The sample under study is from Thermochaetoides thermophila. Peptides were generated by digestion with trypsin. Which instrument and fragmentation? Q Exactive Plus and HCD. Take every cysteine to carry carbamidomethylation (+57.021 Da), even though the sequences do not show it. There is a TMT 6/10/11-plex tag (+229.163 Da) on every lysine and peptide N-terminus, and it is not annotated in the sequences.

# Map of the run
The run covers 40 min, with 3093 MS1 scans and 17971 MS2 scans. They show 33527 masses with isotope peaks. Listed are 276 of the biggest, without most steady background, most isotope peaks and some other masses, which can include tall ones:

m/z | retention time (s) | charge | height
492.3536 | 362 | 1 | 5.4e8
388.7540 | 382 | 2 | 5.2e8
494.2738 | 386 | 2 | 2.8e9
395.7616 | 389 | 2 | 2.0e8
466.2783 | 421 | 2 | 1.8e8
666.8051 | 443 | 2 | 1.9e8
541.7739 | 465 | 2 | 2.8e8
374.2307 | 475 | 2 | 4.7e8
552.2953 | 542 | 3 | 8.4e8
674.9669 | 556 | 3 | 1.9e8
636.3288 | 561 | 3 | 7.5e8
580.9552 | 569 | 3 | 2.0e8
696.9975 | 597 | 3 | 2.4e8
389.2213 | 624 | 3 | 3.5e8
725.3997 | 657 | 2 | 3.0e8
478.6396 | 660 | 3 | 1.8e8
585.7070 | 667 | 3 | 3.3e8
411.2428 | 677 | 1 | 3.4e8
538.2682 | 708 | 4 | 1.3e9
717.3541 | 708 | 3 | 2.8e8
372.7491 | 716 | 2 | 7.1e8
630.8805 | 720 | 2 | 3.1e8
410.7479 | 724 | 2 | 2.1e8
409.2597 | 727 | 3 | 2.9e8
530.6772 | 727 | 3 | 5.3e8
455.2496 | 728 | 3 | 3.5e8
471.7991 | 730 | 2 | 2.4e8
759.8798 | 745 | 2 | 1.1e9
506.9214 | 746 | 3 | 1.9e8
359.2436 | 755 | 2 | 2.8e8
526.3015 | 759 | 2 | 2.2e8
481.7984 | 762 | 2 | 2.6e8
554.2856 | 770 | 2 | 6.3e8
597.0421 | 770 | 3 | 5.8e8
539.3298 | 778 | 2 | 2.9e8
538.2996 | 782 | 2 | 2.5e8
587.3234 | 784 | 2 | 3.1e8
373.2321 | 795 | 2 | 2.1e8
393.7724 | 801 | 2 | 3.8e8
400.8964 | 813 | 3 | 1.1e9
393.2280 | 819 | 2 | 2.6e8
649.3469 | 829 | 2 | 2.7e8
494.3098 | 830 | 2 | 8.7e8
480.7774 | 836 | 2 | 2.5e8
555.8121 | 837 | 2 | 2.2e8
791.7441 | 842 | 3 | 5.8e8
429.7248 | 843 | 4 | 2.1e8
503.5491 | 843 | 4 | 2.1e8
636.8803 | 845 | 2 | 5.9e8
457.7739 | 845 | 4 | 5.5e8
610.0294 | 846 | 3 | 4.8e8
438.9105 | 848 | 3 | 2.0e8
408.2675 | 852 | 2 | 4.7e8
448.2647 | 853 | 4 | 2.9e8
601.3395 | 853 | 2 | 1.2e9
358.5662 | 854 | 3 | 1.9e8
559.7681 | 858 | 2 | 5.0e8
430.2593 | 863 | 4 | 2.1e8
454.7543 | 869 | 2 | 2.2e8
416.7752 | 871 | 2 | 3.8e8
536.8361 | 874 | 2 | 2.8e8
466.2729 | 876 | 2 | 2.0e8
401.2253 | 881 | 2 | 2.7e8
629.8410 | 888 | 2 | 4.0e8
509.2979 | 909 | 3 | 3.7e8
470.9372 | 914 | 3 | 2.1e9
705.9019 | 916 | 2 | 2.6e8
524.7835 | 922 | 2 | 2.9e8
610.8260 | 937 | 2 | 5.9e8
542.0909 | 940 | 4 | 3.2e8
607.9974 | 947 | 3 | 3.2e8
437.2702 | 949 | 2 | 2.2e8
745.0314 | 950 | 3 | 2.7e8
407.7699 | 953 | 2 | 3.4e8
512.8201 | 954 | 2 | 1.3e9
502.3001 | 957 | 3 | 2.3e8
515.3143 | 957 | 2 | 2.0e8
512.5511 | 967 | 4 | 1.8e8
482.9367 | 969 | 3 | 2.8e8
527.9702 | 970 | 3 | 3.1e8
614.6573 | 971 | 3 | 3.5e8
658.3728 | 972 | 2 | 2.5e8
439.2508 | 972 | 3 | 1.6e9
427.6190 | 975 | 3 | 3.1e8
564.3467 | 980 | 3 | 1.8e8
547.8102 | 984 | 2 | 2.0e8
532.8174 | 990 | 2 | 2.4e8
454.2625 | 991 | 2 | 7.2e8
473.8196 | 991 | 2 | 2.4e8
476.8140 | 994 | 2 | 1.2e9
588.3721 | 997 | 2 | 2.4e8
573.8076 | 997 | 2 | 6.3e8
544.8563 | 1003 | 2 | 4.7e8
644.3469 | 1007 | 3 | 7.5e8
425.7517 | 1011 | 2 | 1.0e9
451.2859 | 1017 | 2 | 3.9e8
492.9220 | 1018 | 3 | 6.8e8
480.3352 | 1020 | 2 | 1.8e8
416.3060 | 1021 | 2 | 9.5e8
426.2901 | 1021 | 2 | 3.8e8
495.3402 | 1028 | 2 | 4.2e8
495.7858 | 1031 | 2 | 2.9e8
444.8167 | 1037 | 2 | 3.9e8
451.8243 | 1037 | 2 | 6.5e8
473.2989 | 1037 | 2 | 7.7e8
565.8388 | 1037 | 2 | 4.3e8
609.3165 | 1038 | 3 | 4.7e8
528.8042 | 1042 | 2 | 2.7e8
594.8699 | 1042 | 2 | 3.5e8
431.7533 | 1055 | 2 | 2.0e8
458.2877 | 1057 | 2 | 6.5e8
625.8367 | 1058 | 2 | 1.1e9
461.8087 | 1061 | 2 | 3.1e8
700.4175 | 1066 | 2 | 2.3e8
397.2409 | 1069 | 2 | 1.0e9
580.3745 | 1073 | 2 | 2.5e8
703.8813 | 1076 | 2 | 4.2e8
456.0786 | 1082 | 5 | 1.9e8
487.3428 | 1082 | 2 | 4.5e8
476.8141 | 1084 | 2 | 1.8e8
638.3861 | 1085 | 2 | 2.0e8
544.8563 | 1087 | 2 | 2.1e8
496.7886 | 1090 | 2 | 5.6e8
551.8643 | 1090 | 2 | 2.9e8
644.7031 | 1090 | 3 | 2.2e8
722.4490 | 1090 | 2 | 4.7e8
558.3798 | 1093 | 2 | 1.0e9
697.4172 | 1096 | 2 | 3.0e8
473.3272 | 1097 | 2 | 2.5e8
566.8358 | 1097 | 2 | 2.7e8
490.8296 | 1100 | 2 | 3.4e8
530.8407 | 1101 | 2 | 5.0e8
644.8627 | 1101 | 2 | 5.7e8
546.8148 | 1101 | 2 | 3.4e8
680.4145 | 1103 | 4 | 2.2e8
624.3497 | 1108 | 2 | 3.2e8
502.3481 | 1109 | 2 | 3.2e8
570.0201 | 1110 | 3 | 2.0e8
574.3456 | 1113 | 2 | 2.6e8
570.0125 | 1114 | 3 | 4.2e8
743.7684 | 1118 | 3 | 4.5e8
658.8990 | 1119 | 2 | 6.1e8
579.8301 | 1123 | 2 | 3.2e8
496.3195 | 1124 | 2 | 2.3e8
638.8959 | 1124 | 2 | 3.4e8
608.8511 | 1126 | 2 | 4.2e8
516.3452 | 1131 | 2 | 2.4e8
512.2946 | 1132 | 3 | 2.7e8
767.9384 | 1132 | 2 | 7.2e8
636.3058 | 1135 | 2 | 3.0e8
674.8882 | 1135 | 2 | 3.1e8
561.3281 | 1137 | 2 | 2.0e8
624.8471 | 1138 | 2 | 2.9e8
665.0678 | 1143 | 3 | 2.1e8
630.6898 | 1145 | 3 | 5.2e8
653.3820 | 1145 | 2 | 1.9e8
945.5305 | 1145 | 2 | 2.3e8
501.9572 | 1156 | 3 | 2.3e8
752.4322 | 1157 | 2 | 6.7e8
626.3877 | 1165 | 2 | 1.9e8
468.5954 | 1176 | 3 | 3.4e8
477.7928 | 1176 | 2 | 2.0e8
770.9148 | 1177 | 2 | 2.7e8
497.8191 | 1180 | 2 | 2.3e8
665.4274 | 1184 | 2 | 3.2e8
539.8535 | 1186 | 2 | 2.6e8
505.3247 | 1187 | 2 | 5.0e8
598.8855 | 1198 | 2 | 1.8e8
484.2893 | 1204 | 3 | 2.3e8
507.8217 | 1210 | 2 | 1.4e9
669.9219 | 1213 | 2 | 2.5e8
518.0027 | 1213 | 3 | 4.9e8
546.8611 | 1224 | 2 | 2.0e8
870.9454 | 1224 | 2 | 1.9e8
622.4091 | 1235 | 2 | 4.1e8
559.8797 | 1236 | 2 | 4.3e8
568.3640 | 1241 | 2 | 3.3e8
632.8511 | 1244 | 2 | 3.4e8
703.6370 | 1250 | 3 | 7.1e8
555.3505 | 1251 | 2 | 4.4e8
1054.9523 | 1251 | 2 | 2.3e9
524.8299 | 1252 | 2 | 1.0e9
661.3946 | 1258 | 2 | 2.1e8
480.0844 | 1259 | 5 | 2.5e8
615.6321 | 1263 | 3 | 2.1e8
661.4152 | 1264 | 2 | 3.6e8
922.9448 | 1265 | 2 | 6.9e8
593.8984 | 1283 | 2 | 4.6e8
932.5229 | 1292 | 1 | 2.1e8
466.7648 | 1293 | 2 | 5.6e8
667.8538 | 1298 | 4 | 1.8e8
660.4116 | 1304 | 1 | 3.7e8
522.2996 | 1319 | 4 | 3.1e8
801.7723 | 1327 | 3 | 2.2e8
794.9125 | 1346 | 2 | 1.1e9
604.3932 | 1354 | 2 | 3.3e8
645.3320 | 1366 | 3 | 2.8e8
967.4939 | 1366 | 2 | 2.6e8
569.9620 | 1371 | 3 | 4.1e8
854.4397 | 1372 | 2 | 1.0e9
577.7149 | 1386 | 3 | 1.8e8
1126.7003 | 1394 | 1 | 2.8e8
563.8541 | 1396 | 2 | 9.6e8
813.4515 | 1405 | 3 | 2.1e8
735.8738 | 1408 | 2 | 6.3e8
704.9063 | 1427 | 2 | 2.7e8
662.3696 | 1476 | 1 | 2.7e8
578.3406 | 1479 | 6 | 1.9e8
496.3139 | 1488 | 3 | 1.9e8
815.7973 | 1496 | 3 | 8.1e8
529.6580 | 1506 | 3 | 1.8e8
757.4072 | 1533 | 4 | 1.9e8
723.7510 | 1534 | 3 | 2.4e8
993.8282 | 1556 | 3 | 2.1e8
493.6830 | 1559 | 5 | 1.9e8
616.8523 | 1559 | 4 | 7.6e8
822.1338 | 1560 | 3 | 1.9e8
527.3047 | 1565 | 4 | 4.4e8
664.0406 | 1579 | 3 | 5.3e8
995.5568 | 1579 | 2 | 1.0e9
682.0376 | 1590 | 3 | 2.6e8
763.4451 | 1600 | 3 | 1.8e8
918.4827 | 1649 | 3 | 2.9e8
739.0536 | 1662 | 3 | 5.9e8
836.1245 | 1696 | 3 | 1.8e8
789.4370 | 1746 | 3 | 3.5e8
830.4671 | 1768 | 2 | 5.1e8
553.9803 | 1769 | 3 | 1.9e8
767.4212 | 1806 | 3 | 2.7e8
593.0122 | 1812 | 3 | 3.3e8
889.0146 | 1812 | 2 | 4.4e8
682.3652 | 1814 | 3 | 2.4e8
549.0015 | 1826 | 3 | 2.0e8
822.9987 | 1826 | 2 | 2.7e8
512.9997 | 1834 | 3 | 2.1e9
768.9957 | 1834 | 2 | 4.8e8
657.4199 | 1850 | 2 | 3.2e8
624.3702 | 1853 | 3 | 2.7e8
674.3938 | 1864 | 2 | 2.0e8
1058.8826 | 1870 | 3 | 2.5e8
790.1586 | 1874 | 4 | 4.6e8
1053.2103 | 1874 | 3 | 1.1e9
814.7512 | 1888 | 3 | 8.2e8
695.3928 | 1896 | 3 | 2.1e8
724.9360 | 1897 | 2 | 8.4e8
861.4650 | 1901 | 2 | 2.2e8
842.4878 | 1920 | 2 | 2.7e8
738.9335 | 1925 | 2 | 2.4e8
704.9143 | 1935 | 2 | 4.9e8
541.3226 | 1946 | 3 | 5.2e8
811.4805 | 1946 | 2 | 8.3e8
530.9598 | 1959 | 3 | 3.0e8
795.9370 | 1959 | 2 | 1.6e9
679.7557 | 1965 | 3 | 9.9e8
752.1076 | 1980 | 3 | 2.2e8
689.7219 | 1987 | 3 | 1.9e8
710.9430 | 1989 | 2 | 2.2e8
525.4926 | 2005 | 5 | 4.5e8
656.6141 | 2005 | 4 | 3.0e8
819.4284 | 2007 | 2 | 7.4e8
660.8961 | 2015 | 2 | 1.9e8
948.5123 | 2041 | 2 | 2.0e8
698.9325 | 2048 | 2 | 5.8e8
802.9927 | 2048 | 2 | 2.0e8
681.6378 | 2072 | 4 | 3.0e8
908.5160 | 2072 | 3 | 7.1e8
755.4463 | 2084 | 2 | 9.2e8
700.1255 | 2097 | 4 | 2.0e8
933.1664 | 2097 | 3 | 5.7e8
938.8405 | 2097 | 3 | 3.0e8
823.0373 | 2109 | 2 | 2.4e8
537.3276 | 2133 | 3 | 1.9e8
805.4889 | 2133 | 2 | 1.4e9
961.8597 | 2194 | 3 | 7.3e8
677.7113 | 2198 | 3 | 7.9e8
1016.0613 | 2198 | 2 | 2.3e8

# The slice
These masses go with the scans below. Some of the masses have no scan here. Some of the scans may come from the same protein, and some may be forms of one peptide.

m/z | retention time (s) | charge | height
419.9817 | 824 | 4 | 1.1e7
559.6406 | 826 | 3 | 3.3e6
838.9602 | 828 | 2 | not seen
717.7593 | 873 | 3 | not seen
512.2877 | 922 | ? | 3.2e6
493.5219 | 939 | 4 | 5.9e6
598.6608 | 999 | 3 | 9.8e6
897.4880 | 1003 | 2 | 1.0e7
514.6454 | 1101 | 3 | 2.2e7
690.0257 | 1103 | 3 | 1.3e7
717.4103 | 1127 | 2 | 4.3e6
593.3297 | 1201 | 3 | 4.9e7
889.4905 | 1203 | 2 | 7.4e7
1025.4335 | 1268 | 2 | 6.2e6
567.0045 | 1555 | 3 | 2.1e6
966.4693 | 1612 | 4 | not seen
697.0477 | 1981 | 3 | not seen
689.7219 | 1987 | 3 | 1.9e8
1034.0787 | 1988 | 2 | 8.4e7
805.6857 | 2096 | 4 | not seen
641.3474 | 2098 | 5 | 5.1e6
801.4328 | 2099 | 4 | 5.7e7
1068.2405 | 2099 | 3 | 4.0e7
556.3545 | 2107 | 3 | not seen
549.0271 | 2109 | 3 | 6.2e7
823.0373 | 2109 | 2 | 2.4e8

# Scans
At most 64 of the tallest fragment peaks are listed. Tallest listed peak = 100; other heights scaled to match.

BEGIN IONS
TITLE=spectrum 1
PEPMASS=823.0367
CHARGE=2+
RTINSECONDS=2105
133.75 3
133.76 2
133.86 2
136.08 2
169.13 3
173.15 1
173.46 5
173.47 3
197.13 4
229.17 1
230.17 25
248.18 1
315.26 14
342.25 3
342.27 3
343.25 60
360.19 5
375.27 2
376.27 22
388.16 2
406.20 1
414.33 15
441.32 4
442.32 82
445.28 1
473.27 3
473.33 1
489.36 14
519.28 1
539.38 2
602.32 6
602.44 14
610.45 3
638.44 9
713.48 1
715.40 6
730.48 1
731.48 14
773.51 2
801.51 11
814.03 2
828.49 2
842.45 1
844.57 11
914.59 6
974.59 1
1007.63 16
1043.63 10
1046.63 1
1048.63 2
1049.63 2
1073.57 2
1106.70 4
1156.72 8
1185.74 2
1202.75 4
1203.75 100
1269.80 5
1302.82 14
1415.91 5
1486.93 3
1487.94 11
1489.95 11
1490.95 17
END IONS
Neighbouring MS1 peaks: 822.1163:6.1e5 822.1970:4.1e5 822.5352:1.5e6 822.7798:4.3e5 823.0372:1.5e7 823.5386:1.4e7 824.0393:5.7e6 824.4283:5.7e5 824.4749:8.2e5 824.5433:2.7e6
Proposed sequence: LVPVYIELLK, 99%
Source protein: 5-methyltetrahydropteroyltriglutamate--homocysteine S-methyltransferase (CTHT_0023250, G0S4R4, Chaetomium thermophilum)
Assignments: y8 1203.75, b2 442.32, b1 343.25, whole tag 230.17, y1 376.27, y6 1007.63, a2 414.33, a1 315.26, y9 1302.82, y4 731.48, y2 489.36, y3 602.44, y5 844.57, b5 801.51, b7 1043.63, b4 638.44, b8 1156.72, internal PVYIE 602.32, internal PVYIEL 715.40, b6 914.59, internal PVY 360.19, b9 1269.80, y7 1106.70, internal VP 197.13, internal PVYI 473.27, internal VP-CO 169.13, a4 610.45, parent-H2O(2+) 814.03, imm Y 136.08, y8-H2O 1185.74, b3 539.38, a5 773.51, internal YIE 406.20, y4-H2O 713.48, internal YIEL 519.28

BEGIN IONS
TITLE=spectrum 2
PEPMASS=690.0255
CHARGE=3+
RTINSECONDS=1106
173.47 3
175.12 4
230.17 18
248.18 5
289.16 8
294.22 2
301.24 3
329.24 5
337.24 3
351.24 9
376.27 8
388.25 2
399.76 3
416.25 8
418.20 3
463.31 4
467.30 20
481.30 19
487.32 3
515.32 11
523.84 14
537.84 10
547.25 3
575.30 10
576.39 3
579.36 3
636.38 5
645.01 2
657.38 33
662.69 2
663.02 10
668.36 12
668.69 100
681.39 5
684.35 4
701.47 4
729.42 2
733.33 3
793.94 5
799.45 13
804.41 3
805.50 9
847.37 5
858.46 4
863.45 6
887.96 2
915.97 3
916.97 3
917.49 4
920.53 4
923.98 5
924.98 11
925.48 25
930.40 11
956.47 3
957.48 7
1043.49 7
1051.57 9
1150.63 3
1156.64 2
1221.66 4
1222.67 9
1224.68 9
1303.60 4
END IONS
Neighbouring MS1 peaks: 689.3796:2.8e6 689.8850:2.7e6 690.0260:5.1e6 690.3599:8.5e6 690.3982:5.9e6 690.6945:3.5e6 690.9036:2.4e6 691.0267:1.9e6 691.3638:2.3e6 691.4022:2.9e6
Proposed sequence: KNPYIM(ox)NWEENR, 90%
Source protein: 2-nitropropane dioxygenase-like protein (CTHT_0038630, G0S8M6, Chaetomium thermophilum)
Assignments: parent-CH4SO(3+) 668.69, b4(2+) 481.30, whole tag 230.17, y7-CH4SO 930.40, b5(2+) 537.84, b2(2+) 351.24, y2 289.16, y8-CH4SO 1043.49, y6 847.37, y1 175.12, y10-CH4SO 1303.60, parent-NH3(3+) 684.35, b2 701.47, b3(2+) 399.76, y3 418.20, y5 733.33, y4 547.25, b1(2+) 294.22

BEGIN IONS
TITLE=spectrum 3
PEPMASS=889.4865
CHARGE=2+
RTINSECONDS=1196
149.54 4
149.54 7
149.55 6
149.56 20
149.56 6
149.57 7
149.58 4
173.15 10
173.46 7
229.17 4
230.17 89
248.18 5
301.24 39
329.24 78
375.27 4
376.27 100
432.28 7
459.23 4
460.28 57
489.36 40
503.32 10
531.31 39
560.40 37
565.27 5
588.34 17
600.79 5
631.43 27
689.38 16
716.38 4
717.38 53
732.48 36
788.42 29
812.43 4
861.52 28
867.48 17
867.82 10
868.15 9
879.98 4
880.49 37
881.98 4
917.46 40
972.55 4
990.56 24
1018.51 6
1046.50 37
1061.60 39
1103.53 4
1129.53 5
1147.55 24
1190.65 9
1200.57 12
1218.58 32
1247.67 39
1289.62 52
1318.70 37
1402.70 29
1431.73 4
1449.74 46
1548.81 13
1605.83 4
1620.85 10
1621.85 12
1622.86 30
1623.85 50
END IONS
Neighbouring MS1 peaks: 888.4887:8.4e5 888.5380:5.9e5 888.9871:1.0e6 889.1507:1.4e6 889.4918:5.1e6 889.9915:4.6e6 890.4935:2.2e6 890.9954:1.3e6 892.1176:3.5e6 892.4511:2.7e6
Proposed sequence: VMAGEAEETAAIK, 99%
Source protein: 2-nitropropane dioxygenase-like protein (CTHT_0038630, G0S8M6, Chaetomium thermophilum)
Assignments: y1 376.27, whole tag 230.17, b1 329.24, b2 460.28, b5 717.38, b11 1289.62, y12 1449.74, y2 489.36, b7 917.46, b3 531.31, y10 1247.67, a1 301.24, y8 1061.60, y3 560.40, parent-H2O(2+) 880.49, b8 1046.50, y11 1318.70, y5 732.48, b10 1218.58, b12 1402.70, b6 788.42, y6 861.52, y4 631.43, y7 990.56, b9 1147.55, b4 588.34, a5 689.38, b10-H2O 1200.57, a3 503.32, y9 1190.65, a2 432.28, a8 1018.51, b9-H2O 1129.53, y12-H2O 1431.73, y12-H2O(2+) 716.38, y7-H2O 972.55

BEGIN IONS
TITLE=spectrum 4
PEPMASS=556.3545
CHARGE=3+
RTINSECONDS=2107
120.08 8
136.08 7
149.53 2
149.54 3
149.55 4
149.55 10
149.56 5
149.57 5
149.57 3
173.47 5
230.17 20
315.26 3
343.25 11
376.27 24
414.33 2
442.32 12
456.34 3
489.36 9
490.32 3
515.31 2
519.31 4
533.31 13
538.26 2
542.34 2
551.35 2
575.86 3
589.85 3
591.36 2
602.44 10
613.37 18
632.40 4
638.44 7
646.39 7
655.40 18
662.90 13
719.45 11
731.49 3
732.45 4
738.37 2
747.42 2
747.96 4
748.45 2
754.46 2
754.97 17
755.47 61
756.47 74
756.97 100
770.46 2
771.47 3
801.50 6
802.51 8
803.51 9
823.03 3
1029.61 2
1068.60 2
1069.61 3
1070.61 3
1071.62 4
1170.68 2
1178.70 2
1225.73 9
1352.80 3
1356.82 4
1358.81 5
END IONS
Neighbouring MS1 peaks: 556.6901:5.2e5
Compared with scan 1, this peptide measures about 21.98 Da heavier. Shared peaks include scan 1's b1, b2, b4, b5, y1, y2 and y3. Shifted by that mass: that scan's b8 to 1178.70, y6 to 1029.61, y8 to 1225.73.
Proposed sequence: LVPVYIELLK plus a sodium ion in place of a proton (+21.982 Da), site not determined, 90%
Source protein: 5-methyltetrahydropteroyltriglutamate--homocysteine S-methyltransferase (CTHT_0023250, G0S4R4, Chaetomium thermophilum)
Assignments: y1 376.27, whole tag 230.17, y8(2+) 613.37, y9(2+) 662.90, b2 442.32, b1 343.25, y3 602.44, y8 1225.73, y2 489.36, b4 638.44, imm Y 136.08, b5 801.50, a1 315.26, y6 1029.61, b8 1178.70, y6(2+) 515.31, a2 414.33

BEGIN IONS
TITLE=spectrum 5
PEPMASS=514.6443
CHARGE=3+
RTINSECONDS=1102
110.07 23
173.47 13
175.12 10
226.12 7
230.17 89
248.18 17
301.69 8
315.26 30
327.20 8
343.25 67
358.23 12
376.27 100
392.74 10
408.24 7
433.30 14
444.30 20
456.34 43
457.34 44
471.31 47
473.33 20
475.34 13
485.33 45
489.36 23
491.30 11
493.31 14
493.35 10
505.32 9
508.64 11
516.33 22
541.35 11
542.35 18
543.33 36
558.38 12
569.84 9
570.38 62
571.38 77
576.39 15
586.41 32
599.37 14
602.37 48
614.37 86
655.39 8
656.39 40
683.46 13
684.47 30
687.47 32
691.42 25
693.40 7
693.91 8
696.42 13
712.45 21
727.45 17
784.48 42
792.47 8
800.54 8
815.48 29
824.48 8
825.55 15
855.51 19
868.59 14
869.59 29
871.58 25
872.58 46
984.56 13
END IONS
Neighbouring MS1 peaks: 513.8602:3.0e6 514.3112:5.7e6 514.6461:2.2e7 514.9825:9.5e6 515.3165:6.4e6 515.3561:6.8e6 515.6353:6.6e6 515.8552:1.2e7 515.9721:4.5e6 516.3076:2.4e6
Proposed sequence: IAQGLLHM(ox)GK, 95%
Source protein: 26S proteasome regulatory subunit RPN1 (CTHT_0033320, G0S5K9, Chaetomium thermophilum)
Assignments: y1 376.27, whole tag 230.17, b1 343.25, a1 315.26, imm H 110.07, y3-CH4SO 516.33, b5 712.45, b3 542.35, b4 599.37, parent-CH4SO(3+) 493.31, y2 433.30, parent-H2O(3+) 508.64

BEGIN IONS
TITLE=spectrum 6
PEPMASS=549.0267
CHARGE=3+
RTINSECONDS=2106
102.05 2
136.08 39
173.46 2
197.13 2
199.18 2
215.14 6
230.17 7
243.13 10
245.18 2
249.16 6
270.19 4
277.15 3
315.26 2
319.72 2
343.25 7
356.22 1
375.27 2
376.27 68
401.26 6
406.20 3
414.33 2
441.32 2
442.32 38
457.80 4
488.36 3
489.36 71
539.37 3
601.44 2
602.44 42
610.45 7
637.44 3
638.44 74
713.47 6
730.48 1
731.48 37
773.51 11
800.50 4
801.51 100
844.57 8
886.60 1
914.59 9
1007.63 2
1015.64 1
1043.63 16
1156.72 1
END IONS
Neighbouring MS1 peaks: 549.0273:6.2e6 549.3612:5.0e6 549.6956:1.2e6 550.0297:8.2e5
Same neutral mass as scan 1, at another charge and at about the same time. Shared peaks include that scan's b7, b8, y1, y2, y3, y4, y5 and y6.
Proposed sequence: LVPVYIELLK, 99%
Source protein: 5-methyltetrahydropteroyltriglutamate--homocysteine S-methyltransferase (CTHT_0023250, G0S4R4, Chaetomium thermophilum)
Assignments: b5 801.51, b4 638.44, y2 489.36, y1 376.27, y3 602.44, imm Y 136.08, b2 442.32, y4 731.48, b7 1043.63, a5 773.51, internal IE 243.13, b6 914.59, y5 844.57, whole tag 230.17, b1 343.25, a4 610.45, internal YI-CO 249.16, y4-H2O 713.47, internal IE-CO 215.14, internal YI 277.15, internal YIE 406.20, b3 539.37, imm E 102.05, internal VP 197.13, y6 1007.63, y2(2+) 245.18, a1 315.26, a2 414.33, a7 1015.64, b8 1156.72, internal IEL 356.22, a6 886.60

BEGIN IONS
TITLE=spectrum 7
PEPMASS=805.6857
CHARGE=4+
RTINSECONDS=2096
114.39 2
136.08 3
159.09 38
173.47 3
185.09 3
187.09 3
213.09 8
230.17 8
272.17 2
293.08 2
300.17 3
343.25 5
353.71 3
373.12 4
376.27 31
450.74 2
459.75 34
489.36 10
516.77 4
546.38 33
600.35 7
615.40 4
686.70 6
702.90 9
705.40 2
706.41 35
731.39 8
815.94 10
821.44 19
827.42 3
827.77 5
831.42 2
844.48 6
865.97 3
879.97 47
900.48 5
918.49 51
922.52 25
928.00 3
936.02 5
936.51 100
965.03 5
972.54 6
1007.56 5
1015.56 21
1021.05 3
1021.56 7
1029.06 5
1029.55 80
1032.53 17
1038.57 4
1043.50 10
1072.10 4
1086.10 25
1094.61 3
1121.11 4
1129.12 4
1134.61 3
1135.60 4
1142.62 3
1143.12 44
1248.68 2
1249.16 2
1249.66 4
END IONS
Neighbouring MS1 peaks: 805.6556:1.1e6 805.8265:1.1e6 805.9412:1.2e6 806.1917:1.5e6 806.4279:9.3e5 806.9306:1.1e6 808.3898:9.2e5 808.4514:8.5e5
Proposed sequence: IQEMLQYLRPEQLW(ox)INPDCGLK isolated at M+1, 95%
Source protein: 5-methyltetrahydropteroyltriglutamate--homocysteine S-methyltransferase (CTHT_0023250, G0S4R4, Chaetomium thermophilum)
Assignments: b13(2+) 936.51, y6 918.49, b12(2+) 879.97, imm W 159.09, y4 706.41, y6(2+) 459.75, y3 546.38, y1 376.27, y5 821.44, y7 1032.53, y2 489.36, b11(2+) 815.94, b9(2+) 702.90, internal PD 213.09, b4 731.39, whole tag 230.17, b3 600.35, b6 972.54, b5 844.48, y6-H2O 900.48, b1 343.25, internal PDC 373.12, b7 1135.60, y7(2+) 516.77, y4(2+) 353.71, internal PD-CO 185.09, imm Y 136.08, b13-NH3(2+) 928.00, y6-H2O(2+) 450.74, b8 1248.68

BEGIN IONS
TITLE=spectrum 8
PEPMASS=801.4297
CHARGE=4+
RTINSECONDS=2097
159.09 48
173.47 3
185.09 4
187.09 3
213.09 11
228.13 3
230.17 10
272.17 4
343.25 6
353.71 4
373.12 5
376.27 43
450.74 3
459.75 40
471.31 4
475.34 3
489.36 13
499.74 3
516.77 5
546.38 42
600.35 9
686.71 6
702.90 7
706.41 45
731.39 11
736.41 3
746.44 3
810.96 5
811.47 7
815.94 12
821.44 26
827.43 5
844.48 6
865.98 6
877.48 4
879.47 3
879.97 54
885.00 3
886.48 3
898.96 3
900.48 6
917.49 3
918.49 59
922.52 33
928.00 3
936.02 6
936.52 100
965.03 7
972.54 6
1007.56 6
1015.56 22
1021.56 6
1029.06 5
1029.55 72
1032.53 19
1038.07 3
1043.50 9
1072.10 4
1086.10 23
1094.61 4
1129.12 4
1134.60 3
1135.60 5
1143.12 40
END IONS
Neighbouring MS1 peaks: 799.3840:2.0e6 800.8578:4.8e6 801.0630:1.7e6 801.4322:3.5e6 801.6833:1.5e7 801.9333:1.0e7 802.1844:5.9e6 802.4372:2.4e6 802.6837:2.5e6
Proposed sequence: IQEMLQYLRPEQLWINPDCGLK, 99%
Source protein: 5-methyltetrahydropteroyltriglutamate--homocysteine S-methyltransferase (CTHT_0023250, G0S4R4, Chaetomium thermophilum)
Assignments: b13(2+) 936.52, b14(2+) 1029.55, y6 918.49, b12(2+) 879.97, imm W 159.09, y4 706.41, y1 376.27, y3 546.38, y6(2+) 459.75, b16(2+) 1143.12, y5 821.44, b15(2+) 1086.10, y7 1032.53, y2 489.36, b11(2+) 815.94, b4 731.39, internal PD 213.09, whole tag 230.17, b3 600.35, b9(2+) 702.90, y6-H2O 900.48, b6 972.54, b1 343.25, b5 844.48, internal PDC 373.12, y7(2+) 516.77, b7 1135.60, y4(2+) 353.71, internal PD-CO 185.09, b2 471.31, internal IN 228.13, y6-H2O(2+) 450.74, b16-NH3(2+) 1134.60, b13-NH3(2+) 928.00

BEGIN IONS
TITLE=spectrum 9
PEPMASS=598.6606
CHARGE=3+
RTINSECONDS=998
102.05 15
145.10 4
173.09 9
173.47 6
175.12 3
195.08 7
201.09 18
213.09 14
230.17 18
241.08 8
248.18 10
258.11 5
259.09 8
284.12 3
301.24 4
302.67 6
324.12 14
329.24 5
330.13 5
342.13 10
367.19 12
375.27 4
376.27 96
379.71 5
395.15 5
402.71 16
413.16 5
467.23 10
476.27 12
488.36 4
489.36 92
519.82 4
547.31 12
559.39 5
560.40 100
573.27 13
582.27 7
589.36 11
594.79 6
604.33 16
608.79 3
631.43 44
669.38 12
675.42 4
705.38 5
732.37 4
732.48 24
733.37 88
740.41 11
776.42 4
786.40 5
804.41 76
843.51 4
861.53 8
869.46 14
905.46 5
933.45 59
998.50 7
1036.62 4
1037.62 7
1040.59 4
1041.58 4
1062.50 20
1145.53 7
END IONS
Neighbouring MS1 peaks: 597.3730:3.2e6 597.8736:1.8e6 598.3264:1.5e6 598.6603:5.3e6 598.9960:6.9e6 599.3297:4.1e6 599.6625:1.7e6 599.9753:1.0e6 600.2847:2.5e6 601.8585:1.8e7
Compared with scan 3, this peptide measures about 16.00 Da heavier. Recurring here: that scan's b1, y1, y2, y3, y4, y5 and y6. Moved by the same mass: scan 3's b2 to 476.27, b3 to 547.31, b4 to 604.33, b5 to 733.37, b6 to 804.41.
Proposed sequence: VM(ox)AGEAEETAAIK, 99%
Source protein: 2-nitropropane dioxygenase-like protein (CTHT_0038630, G0S8M6, Chaetomium thermophilum)
Assignments: y3 560.40, y1 376.27, y2 489.36, b5 733.37, b6 804.41, b7 933.45, y4 631.43, y5 732.48, b8 1062.50, whole tag 230.17, internal EA 201.09, b4 604.33, imm E 102.05, b7-CH4SO 869.46, b2 476.27, b3 547.31, b5-CH4SO 669.38, b6-CH4SO 740.41, internal TA 173.09, internal EE-H2O 241.08, y6 861.53, internal EE 259.09, b8-CH4SO 998.50, b9-H2O 1145.53, b6-H2O 786.40, internal EAE 330.13, a5 705.38, a7 905.46, internal AGE 258.11, b1 329.24, y6-H2O 843.51, internal TA-CO 145.10, a1 301.24, a6 776.42

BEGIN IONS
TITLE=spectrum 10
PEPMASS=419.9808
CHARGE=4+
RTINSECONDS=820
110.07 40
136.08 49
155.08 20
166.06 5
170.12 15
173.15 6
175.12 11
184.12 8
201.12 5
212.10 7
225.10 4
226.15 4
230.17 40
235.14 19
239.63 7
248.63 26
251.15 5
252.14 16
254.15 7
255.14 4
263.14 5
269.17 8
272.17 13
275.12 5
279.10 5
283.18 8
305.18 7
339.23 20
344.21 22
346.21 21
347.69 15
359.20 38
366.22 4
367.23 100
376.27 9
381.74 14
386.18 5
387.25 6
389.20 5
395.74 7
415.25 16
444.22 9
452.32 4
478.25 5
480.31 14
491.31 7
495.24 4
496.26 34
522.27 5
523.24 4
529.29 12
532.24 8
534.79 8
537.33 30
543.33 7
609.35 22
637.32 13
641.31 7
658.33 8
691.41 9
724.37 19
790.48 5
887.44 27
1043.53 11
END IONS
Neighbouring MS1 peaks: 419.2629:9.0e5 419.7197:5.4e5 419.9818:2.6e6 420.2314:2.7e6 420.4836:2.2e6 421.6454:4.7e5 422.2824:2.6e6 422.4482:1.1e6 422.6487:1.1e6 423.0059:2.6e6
Proposed sequence: HIGPGVYDIHSPR, 99%
Source protein: 5-methyltetrahydropteroyltriglutamate--homocysteine S-methyltransferase (CTHT_0023250, G0S4R4, Chaetomium thermophilum)
Assignments: b1 367.23, imm Y 136.08, whole tag 230.17, imm H 110.07, y3 359.20, y4 496.26, b3 537.33, y7 887.44, y4(2+) 248.63, y5 609.35, b5(2+) 346.21, internal GP 155.08, a1 339.23, internal VY-CO 235.14, y6 724.37, b2 480.31, y2 272.17, y1 175.12, y9 1043.53, y7(2+) 444.22, b5 691.41, internal PGVYD 532.24, b1(2+) 184.12, b8(2+) 534.79, b3(2+) 269.17, internal GPG 212.10, y5(2+) 305.18, b6(2+) 395.74, y4-H2O(2+) 239.63, internal PGV 254.15, internal VY 263.14, internal IH 251.15, b6 790.48, y4-H2O 478.25, y9(2+) 522.27, internal YD 279.10, internal HS 225.10, a2 452.32, y2-NH3 255.14

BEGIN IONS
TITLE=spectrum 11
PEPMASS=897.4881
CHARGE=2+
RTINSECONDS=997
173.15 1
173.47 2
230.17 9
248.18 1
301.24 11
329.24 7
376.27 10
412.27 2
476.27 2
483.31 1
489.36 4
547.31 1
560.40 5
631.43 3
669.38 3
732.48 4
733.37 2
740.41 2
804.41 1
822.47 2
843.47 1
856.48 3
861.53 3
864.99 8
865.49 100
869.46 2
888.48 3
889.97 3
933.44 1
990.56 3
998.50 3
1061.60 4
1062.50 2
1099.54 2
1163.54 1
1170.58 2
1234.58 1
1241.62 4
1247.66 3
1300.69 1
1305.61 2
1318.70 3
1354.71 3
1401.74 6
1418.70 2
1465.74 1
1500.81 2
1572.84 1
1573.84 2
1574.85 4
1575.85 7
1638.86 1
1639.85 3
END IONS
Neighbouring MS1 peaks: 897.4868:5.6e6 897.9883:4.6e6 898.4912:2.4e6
Same neutral mass as scan 9, at another charge and at about the same time. The peaks in common include scan 9's b7, b8, y1, y2, y3, y4, y5 and y6.
Proposed sequence: VM(ox)AGEAEETAAIK, 99%
Source protein: 2-nitropropane dioxygenase-like protein (CTHT_0038630, G0S8M6, Chaetomium thermophilum)
Assignments: parent-CH4SO(2+) 865.49, a1 301.24, y1 376.27, whole tag 230.17, b1 329.24, y12-CH4SO 1401.74, y3 560.40, y2 489.36, y8 1061.60, y5 732.48, b11-CH4SO 1241.62, y6 861.53, y4 631.43, y10 1247.66, y11 1318.70, b5-CH4SO 669.38, parent-H2O(2+) 888.48, y7 990.56, b12-CH4SO 1354.71, b8-CH4SO 998.50, b11 1305.61, b5 733.37, b2 476.27, b7-CH4SO 869.46, b10-CH4SO 1170.58, b12 1418.70, b6-CH4SO 740.41, b2-CH4SO 412.27, b8 1062.50, b9-CH4SO 1099.54, b3-CH4SO 483.31, b10 1234.58, b6 804.41, y11-H2O 1300.69, b9 1163.54, b7 933.44, b3 547.31, y12 1465.74

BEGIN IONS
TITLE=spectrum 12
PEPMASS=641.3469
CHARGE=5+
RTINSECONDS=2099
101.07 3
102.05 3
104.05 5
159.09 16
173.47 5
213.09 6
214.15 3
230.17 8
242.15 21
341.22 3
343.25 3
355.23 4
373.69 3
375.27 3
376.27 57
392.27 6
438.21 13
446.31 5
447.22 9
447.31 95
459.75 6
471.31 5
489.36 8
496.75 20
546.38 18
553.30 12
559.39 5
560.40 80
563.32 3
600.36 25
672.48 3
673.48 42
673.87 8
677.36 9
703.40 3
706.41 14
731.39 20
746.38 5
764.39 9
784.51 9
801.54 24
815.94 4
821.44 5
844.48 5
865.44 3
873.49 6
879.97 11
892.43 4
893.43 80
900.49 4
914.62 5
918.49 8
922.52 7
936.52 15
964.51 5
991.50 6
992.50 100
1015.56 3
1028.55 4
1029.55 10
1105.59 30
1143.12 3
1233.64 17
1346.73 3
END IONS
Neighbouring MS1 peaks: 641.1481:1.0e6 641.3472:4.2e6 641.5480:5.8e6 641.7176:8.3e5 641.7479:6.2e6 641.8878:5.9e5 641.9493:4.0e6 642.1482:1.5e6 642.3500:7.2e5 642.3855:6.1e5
The same neutral mass as scan 8, in a different charge state and at about the same time. The peaks in common include that scan's b16(2+), y1, y2, y3, y4, y5, y6 and y6(2+).
Proposed sequence: IQEMLQYLRPEQLWINPDCGLK, 99%
Source protein: 5-methyltetrahydropteroyltriglutamate--homocysteine S-methyltransferase (CTHT_0023250, G0S4R4, Chaetomium thermophilum)
Assignments: y1 376.27, b3 600.36, b4 731.39, y3 546.38, imm W 159.09, b13(2+) 936.52, y4 706.41, b12(2+) 879.97, b14(2+) 1029.55, y2 489.36, whole tag 230.17, y6 918.49, y6(2+) 459.75, b2 471.31, imm M 104.05, b5 844.48, y5 821.44, b11(2+) 815.94, imm E 102.05, b1 343.25, b16(2+) 1143.12, a4 703.40, imm Q 101.07

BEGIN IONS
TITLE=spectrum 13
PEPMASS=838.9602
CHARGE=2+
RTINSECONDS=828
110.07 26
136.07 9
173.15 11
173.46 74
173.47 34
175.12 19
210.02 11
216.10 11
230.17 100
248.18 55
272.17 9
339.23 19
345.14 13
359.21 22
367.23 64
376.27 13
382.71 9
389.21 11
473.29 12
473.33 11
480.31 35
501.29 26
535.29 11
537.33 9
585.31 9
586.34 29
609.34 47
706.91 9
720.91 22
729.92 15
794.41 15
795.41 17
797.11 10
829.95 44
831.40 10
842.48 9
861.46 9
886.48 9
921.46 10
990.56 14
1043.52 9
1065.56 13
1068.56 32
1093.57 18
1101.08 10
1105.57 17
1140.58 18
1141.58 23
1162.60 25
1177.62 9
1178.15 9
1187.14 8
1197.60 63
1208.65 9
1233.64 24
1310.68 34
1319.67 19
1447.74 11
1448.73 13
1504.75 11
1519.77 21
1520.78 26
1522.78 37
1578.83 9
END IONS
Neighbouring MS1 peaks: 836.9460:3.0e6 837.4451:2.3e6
The same neutral mass as scan 10, in a different charge state and at about the same time. Recurring here: scan 10's b1, b2, b3, y1, y2, y5 and y9.
Proposed sequence: HIGPGVYDIHSPR, 90%
Source protein: 5-methyltetrahydropteroyltriglutamate--homocysteine S-methyltransferase (CTHT_0023250, G0S4R4, Chaetomium thermophilum)
Assignments: whole tag 230.17, b1 367.23, y11 1197.60, y5 609.34, parent-H2O(2+) 829.95, b2 480.31, y12 1310.68, b8 1068.56, imm H 110.07, y10 iso1 1141.58, a1 339.23, y1 175.12, y10 1140.58, y2 272.17, imm Y 136.07, b3 537.33, y9 1043.52

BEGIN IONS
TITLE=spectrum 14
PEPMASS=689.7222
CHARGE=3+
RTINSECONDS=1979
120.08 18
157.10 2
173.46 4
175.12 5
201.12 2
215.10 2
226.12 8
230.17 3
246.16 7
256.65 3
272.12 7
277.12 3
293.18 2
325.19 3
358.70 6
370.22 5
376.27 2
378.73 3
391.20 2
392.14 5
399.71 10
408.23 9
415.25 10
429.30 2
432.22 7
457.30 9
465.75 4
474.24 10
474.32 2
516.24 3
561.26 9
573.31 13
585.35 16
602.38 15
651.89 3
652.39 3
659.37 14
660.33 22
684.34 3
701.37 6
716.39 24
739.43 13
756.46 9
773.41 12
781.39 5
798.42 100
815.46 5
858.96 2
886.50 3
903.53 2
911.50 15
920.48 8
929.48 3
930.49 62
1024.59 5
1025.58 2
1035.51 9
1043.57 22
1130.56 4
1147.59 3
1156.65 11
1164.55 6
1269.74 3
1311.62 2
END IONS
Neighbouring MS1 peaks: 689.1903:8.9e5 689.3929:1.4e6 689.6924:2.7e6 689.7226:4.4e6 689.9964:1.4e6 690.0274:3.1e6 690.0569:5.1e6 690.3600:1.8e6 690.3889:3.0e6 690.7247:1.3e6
Proposed sequence: NAPFGVDLLLPQVGGNAR, 99%
Source protein: 2-nitropropane dioxygenase-like protein (CTHT_0038630, G0S8M6, Chaetomium thermophilum)
Assignments: y8 798.42, b7 930.49, b5 716.39, b8 1043.57, imm F 120.08, y9 911.50, b4 659.37, y6 573.31, b9 1156.65, y5 474.24, y8(2+) 399.71, b2 415.25, internal PQ 226.12, internal GVD 272.12, y2 246.16, y7 701.37, y1 175.12, y10 1024.59, b6 815.46, y8-NH3 781.39, internal PFGVD 516.24, internal PQV 325.19, b10 1269.74, y7-NH3 684.34, whole tag 230.17, internal VD 215.10, y8-NH3(2+) 391.20, internal GV 157.10

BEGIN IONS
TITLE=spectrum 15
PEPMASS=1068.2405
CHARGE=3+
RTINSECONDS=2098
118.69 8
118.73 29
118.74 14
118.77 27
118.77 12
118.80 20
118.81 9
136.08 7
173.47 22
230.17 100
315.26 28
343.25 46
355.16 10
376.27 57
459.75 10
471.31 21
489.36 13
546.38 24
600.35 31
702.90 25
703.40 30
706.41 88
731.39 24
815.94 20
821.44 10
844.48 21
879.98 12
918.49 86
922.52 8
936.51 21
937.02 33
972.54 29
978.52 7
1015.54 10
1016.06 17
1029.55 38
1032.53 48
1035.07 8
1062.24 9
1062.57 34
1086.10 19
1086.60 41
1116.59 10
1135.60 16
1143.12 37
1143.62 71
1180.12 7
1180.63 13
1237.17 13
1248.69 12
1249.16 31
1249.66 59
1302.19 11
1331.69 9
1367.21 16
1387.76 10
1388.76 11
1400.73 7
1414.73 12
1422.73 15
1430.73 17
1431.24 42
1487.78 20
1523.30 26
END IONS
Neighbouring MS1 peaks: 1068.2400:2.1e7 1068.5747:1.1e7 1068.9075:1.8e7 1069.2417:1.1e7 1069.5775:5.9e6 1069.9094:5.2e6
The same neutral mass as scan 12, at another charge and at about the same time. Recurring here: scan 12's b16(2+), y1, y2, y3, y4, y5, y6 and y6(2+).
Proposed sequence: IQEMLQYLRPEQLWINPDCGLK, 99%
Source protein: 5-methyltetrahydropteroyltriglutamate--homocysteine S-methyltransferase (CTHT_0023250, G0S4R4, Chaetomium thermophilum)
Assignments: whole tag 230.17, y4 706.41, y6 918.49, b16(2+) iso1 1143.62, b18(2+) iso1 1249.66, y1 376.27, y7 1032.53, b1 343.25, y21(2+) iso1 1431.24, b15(2+) iso1 1086.60, b14(2+) 1029.55, b16(2+) 1143.12, parent-NH3(3+) 1062.57, b13(2+) iso1 937.02, b3 600.35, b18(2+) 1249.16, a4 703.40, b6 972.54, a1 315.26, b9(2+) 702.90, b4 731.39, y3 546.38, b5 844.48, b2 471.31, b13(2+) 936.51, b11(2+) 815.94, b15(2+) 1086.10, y21(2+) 1430.73, b7 1135.60, y17(2+) iso1 1180.63, y2 489.36, b8 1248.69, b12(2+) 879.98, y19(2+) 1302.19, b9-NH3 iso1 1388.76, b9-NH3 1387.76, internal PEQ 355.16, y5 821.44, y6(2+) 459.75, parent-H2O(3+) 1062.24, y9 1331.69, imm Y 136.08, y17(2+) 1180.12

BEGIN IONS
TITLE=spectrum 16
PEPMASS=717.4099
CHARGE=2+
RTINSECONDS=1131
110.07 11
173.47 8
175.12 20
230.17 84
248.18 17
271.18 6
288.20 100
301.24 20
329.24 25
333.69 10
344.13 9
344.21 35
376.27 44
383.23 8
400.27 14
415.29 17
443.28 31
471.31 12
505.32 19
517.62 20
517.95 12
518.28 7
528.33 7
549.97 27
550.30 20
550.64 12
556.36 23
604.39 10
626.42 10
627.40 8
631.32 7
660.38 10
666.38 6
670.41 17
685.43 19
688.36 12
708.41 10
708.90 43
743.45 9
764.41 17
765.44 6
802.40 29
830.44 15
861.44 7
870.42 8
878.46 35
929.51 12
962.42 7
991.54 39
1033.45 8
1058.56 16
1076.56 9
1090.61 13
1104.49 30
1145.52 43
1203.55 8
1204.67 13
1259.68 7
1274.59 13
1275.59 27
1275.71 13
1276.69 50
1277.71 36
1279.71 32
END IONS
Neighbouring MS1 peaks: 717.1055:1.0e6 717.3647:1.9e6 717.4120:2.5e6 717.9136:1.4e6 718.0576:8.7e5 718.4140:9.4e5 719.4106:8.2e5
Proposed sequence: NVLNCVEK, 99%
Source protein: NAD-dependent epimerase/dehydratase domain-containing protein (CTHT_0049530, G0SBA6, Chaetomium thermophilum)
Assignments: whole tag 230.17, y1 376.27, parent-NH3(2+) 708.90, y6 991.54, y5 878.46, b1 344.21, b2 443.28, b3 556.36, y2 505.32, y4 764.41, b4 670.41, a2 415.29, b7 1058.56, b5 830.44, y7 1090.61, b6 929.51, y3 604.39, parent-H2O(2+) 708.41, y5-NH3 861.44

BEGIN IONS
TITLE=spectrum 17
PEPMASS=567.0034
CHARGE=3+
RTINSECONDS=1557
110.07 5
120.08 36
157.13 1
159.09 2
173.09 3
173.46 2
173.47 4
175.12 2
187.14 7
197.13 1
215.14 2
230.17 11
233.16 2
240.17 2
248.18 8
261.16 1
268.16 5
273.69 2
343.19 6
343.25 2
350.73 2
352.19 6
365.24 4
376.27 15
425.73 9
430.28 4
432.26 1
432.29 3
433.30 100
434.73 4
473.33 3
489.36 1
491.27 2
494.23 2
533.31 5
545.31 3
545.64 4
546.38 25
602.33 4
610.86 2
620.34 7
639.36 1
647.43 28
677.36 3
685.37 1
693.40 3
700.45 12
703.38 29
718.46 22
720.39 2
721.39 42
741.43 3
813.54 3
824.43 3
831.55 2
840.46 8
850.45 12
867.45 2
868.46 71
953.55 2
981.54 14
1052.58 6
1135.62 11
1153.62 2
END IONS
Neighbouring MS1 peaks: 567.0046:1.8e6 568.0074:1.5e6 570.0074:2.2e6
Proposed sequence: TTTSTFIATIGK, 99%
Source protein: UROS (Uroporphyrinogen-III cosynthetase)-like protein (CTHT_0048480, G0SB09, Chaetomium thermophilum)
Assignments: y2 433.30, b6 868.46, b5 721.39, imm F 120.08, b5-H2O 703.38, y4 647.43, y3 546.38, y5 718.46, y1 376.27, b7 981.54, b6-H2O 850.45, y5-H2O 700.45, b9-H2O 1135.62, whole tag 230.17, a6 840.46, internal TI-CO 187.14, b4 620.34, b8 1052.58, b3 533.31, b4-H2O 602.33, y6-H2O 813.54, a5 693.40, internal AT 173.09, b9 1153.62, y6 831.55, y5-H2O(2+) 350.73, internal FI-CO 233.16, internal TI 215.14, y3(2+) 273.69, a7 953.55, internal FI 261.16, internal TI-H2O 197.13, b2 432.26

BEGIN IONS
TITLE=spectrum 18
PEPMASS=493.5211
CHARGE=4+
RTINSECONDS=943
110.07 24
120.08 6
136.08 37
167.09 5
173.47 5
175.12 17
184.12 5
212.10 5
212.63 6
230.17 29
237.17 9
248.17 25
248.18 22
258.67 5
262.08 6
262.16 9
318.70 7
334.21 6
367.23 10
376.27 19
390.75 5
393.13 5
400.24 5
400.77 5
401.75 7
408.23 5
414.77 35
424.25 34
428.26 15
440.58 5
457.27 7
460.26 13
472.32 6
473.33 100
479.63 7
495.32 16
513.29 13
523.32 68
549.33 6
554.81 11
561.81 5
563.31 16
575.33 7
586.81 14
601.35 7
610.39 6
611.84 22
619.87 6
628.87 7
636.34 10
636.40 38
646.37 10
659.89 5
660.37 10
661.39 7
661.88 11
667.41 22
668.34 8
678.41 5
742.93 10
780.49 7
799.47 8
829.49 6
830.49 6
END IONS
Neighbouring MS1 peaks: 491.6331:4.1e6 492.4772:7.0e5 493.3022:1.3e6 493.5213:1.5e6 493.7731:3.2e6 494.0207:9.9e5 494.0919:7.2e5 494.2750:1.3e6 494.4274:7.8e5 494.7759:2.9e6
Proposed sequence: HGVLYM(ox)NMIGHPK, 85%; HGVLYMNM(ox)IGHPK, 15%
Source protein: 2-nitropropane dioxygenase-like protein (CTHT_0038630, G0S8M6, Chaetomium thermophilum)
Assignments (first sequence): y2 473.33, b3 523.32, b4 636.40, imm Y 136.08, b2 424.25, whole tag 230.17, imm H 110.07, y4 667.41, y1 376.27, a3 495.32, y8(2+) 586.81, y7(2+) 513.29, y8-CH4SO(2+) 554.81, y9-CH4SO(2+) 636.34, b1 367.23, y2(2+) 237.17, b3(2+) 262.16, b5 799.47, y9(2+) 668.34, y5 780.49, b4(2+) 318.70, y3 610.39, b2(2+) 212.63, y4(2+) 334.21, internal M(ox)N 262.08, y5(2+) 390.75, b5(2+) 400.24, b1(2+) 184.12, internal M(ox)NM 393.13

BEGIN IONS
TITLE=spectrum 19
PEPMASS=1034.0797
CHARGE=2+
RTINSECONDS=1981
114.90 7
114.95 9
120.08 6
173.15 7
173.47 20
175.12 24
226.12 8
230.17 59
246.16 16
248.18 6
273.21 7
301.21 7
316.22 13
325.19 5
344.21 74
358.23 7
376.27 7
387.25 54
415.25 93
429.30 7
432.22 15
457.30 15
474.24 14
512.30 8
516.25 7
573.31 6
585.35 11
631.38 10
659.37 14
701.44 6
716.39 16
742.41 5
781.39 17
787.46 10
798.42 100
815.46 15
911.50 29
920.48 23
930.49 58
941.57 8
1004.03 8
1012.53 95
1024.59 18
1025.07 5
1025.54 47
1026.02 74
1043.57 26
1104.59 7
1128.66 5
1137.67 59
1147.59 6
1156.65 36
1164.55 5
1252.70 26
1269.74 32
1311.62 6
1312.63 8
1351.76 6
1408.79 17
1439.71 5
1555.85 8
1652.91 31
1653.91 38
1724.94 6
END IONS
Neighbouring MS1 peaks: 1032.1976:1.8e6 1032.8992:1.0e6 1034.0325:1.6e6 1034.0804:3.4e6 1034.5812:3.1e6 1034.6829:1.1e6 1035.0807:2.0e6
Same neutral mass as scan 14, in a different charge state and at about the same time. Recurring here: that scan's b10, y1, y2, y5, y6, y8, y9 and y10.
Proposed sequence: NAPFGVDLLLPQVGGNAR, 99%
Source protein: 2-nitropropane dioxygenase-like protein (CTHT_0038630, G0S8M6, Chaetomium thermophilum)
Assignments: y8 798.42, b2 415.25, b1 344.21, whole tag 230.17, y11 1137.67, b7 930.49, a2 387.25, y16 iso1 1653.91, b9 1156.65, b10 1269.74, y16 1652.91, y9 911.50, y12 1252.70, b8 1043.57, y1 175.12, y10 1024.59, y8-NH3 781.39, y14 1408.79, b5 716.39, y2 246.16, b6 815.46, y5 474.24, b4 659.37, a1 316.22, a4 631.38, a6 787.46, y15 1555.85, internal PQ 226.12, b3 512.30, internal PFGVD 516.25, imm F 120.08, y13 1351.76, y6 573.31, parent-H2O(2+) 1025.07, internal PQV 325.19, a9 1128.66

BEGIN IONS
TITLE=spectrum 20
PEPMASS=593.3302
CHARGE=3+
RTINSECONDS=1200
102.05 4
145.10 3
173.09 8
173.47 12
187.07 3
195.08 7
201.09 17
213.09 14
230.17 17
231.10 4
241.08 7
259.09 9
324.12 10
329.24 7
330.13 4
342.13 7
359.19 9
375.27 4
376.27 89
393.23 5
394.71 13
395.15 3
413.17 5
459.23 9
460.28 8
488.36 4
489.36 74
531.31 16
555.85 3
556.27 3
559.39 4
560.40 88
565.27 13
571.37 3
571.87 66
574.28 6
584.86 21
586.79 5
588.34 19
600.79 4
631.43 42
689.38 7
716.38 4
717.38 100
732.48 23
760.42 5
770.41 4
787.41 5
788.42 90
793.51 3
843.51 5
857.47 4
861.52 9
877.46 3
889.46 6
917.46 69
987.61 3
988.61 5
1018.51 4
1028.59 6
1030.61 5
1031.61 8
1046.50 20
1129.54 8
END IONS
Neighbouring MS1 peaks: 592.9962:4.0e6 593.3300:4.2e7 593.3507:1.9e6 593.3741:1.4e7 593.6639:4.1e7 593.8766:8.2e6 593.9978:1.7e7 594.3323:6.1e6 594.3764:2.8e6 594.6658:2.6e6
The same neutral mass as scan 3, at another charge and at about the same time. Recurring here: scan 3's b7, b8, y1, y2, y3, y4, y5 and y6.
Proposed sequence: VMAGEAEETAAIK, 99%
Source protein: 2-nitropropane dioxygenase-like protein (CTHT_0038630, G0S8M6, Chaetomium thermophilum)
Assignments: b5 717.38, b6 788.42, y1 376.27, y3 560.40, y2 489.36, b7 917.46, y4 631.43, y5 732.48, b8 1046.50, b4 588.34, internal EA 201.09, whole tag 230.17, b3 531.31, internal ET-H2O 213.09, internal EE 259.09, y6 861.52, b2 460.28, internal TA 173.09, b9-H2O 1129.54, b1 329.24, a5 689.38, internal EE-H2O 241.08, a7 889.46, a6 760.42, y6-H2O 843.51, b6-H2O 770.41, internal EAE 330.13, imm E 102.05, a8 1018.51, internal ET 231.10, internal TA-CO 145.10, internal GE 187.07

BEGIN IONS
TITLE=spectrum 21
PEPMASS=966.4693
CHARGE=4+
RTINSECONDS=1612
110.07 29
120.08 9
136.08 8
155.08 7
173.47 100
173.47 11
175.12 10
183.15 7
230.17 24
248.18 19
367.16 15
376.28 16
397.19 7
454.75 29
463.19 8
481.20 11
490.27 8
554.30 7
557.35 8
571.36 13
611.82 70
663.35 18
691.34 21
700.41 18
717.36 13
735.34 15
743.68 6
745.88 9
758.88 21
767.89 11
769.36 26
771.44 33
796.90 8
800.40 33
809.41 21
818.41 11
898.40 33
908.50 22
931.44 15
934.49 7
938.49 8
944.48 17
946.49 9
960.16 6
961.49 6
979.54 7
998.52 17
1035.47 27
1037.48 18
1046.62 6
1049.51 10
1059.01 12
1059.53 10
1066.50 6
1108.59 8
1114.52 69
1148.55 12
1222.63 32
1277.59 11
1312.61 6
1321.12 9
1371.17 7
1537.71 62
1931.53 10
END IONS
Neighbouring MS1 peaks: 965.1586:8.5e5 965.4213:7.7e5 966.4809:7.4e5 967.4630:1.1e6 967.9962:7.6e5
Proposed sequence: LIDEAHAQDPNTTPGPDGGPIPYELHYAQEMTR, 99%
Source protein: Glutamyl-tRNA synthetase-like protein (CTHT_0065880, G0SGD0, Chaetomium thermophilum)
Assignments: b9(2+) 611.82, y20(2+) 1114.52, y12 1537.71, b5 771.44, y7 898.40, b9 1222.63, b6(2+) 454.75, imm H 110.07, y8 1035.47, y12(2+) 769.36, whole tag 230.17, b6 908.50, b13-H2O(2+) 809.41, b12-H2O(2+) 758.88, y18(2+) 1037.48, b4 700.41, y16(2+) 931.44, internal PGPD 367.16, y6 735.34, b3 571.36, b11(2+) 717.36, y9 1148.55, b13(2+) 818.41, internal PGPDGG 481.20, b12(2+) 767.89, y10 1277.59, b19-H2O(2+) 1049.51, y1 175.12, y24(2+) 1321.12, imm Y 136.08, b7(2+) 490.27, internal PG 155.08, b7 979.54, b8(2+) 554.30, y24-NH3(2+) 1312.61

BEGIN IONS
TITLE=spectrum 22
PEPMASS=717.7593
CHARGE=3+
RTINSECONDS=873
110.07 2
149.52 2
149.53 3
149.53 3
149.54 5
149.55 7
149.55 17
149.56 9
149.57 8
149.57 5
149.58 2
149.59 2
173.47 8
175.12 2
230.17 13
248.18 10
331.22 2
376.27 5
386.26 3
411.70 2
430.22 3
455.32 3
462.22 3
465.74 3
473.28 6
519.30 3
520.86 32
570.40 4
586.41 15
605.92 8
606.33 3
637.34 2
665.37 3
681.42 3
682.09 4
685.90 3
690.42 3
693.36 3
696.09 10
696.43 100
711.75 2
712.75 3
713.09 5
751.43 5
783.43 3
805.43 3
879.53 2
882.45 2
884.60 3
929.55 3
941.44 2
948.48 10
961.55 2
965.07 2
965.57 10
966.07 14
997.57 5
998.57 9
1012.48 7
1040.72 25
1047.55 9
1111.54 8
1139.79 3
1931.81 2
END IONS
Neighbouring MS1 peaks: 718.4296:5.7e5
Proposed sequence: TSTSSM(ox)TAVPKPLK, 99%
Source protein: 26S proteasome regulatory subunit RPN1 (CTHT_0033320, G0S5K9, Chaetomium thermophilum)
Assignments: parent-CH4SO(3+) 696.43, y5(2+) 520.86, y5 1040.72, y3 586.41, whole tag 230.17, b8-CH4SO 948.48, b9-CH4SO 1047.55, b9 1111.54, y7(2+) 605.92, b8 1012.48, y1 376.27, y6(2+) 570.40, b5 693.36, b11(2+) 783.43, b4 606.33, b3 519.30, y6 1139.79, b7 941.44, parent-H2O(3+) 711.75, b1 331.22

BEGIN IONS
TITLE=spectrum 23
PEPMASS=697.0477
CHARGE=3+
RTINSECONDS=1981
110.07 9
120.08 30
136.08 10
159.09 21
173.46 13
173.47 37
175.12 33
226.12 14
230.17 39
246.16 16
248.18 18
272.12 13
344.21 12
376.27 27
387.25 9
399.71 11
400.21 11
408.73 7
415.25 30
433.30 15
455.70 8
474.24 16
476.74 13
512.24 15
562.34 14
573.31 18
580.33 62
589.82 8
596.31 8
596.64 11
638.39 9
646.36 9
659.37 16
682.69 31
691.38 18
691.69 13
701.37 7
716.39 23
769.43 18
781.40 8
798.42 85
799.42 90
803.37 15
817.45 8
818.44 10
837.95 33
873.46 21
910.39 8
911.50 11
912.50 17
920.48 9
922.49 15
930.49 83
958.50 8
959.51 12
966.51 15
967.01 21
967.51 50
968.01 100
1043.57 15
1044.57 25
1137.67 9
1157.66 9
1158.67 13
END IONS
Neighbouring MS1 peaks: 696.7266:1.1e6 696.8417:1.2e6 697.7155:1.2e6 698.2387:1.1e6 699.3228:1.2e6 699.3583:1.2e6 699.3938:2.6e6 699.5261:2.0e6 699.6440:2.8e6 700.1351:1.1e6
Proposed sequence: none found

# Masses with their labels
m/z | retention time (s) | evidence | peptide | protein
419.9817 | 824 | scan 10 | HIGPGVYDIHSPR | 5-methyltetrahydropteroyltriglutamate--homocysteine S-methyltransferase (G0S4R4)
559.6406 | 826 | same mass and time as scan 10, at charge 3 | HIGPGVYDIHSPR | 5-methyltetrahydropteroyltriglutamate--homocysteine S-methyltransferase (G0S4R4)
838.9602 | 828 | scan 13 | HIGPGVYDIHSPR | 5-methyltetrahydropteroyltriglutamate--homocysteine S-methyltransferase (G0S4R4)
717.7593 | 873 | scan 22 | TSTSSM(ox)TAVPKPLK | 26S proteasome regulatory subunit RPN1 (G0S5K9)
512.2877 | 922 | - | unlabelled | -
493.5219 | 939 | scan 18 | HGVLYM(ox)NMIGHPK (site uncertain) | 2-nitropropane dioxygenase-like protein (G0S8M6)
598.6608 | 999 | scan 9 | VM(ox)AGEAEETAAIK | 2-nitropropane dioxygenase-like protein (G0S8M6)
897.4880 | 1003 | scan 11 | VM(ox)AGEAEETAAIK | 2-nitropropane dioxygenase-like protein (G0S8M6)
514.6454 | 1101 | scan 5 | IAQGLLHM(ox)GK | 26S proteasome regulatory subunit RPN1 (G0S5K9)
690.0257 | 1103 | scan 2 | KNPYIM(ox)NWEENR | 2-nitropropane dioxygenase-like protein (G0S8M6)
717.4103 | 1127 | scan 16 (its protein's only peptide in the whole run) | NVLNCVEK | NAD-dependent epimerase/dehydratase domain-containing protein (G0SBA6) (rests on one peptide)
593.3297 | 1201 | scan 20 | VMAGEAEETAAIK | 2-nitropropane dioxygenase-like protein (G0S8M6)
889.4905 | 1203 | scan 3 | VMAGEAEETAAIK | 2-nitropropane dioxygenase-like protein (G0S8M6)
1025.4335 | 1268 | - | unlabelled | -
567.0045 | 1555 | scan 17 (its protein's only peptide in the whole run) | TTTSTFIATIGK | UROS (Uroporphyrinogen-III cosynthetase)-like protein (G0SB09) (rests on one peptide)
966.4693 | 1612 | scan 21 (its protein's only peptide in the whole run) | LIDEAHAQDPNTTPGPDGGPIPYELHYAQEMTR | Glutamyl-tRNA synthetase-like protein (G0SGD0) (rests on one peptide)
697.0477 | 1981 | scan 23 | unlabelled | -
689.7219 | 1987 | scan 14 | NAPFGVDLLLPQVGGNAR | 2-nitropropane dioxygenase-like protein (G0S8M6)
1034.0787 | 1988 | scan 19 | NAPFGVDLLLPQVGGNAR | 2-nitropropane dioxygenase-like protein (G0S8M6)
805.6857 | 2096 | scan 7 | IQEMLQYLRPEQLW(ox)INPDCGLK isolated at M+1 | 5-methyltetrahydropteroyltriglutamate--homocysteine S-methyltransferase (G0S4R4)
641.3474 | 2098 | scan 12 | IQEMLQYLRPEQLWINPDCGLK | 5-methyltetrahydropteroyltriglutamate--homocysteine S-methyltransferase (G0S4R4)
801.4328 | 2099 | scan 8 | IQEMLQYLRPEQLWINPDCGLK | 5-methyltetrahydropteroyltriglutamate--homocysteine S-methyltransferase (G0S4R4)
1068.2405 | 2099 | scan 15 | IQEMLQYLRPEQLWINPDCGLK | 5-methyltetrahydropteroyltriglutamate--homocysteine S-methyltransferase (G0S4R4)
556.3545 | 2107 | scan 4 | LVPVYIELLK, carrying a sodium ion in place of a proton (+21.982 Da) at an undetermined site | 5-methyltetrahydropteroyltriglutamate--homocysteine S-methyltransferase (G0S4R4)
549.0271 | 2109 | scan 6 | LVPVYIELLK | 5-methyltetrahydropteroyltriglutamate--homocysteine S-methyltransferase (G0S4R4)
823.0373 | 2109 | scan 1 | LVPVYIELLK | 5-methyltetrahydropteroyltriglutamate--homocysteine S-methyltransferase (G0S4R4)

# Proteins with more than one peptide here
- Scans 1, 4, 6, 7, 8, 10, 12, 13 and 15: 3 peptides of 5-methyltetrahydropteroyltriglutamate--homocysteine S-methyltransferase (CTHT_0023250, G0S4R4, Chaetomium thermophilum). These scans cover residues 187-196, 696-708 and 719-740 of its 769 residues.
- Scans 2, 3, 9, 11, 14, 18, 19 and 20: 4 peptides of 2-nitropropane dioxygenase-like protein (CTHT_0038630, G0S8M6, Chaetomium thermophilum). These scans cover residues 72-89, 133-145, 267-278 and 300-312 of its 382 residues.
- Scans 5 and 22: 2 peptides of 26S proteasome regulatory subunit RPN1 (CTHT_0033320, G0S5K9, Chaetomium thermophilum). These scans cover residues 88-101 and 756-765 of its 902 residues.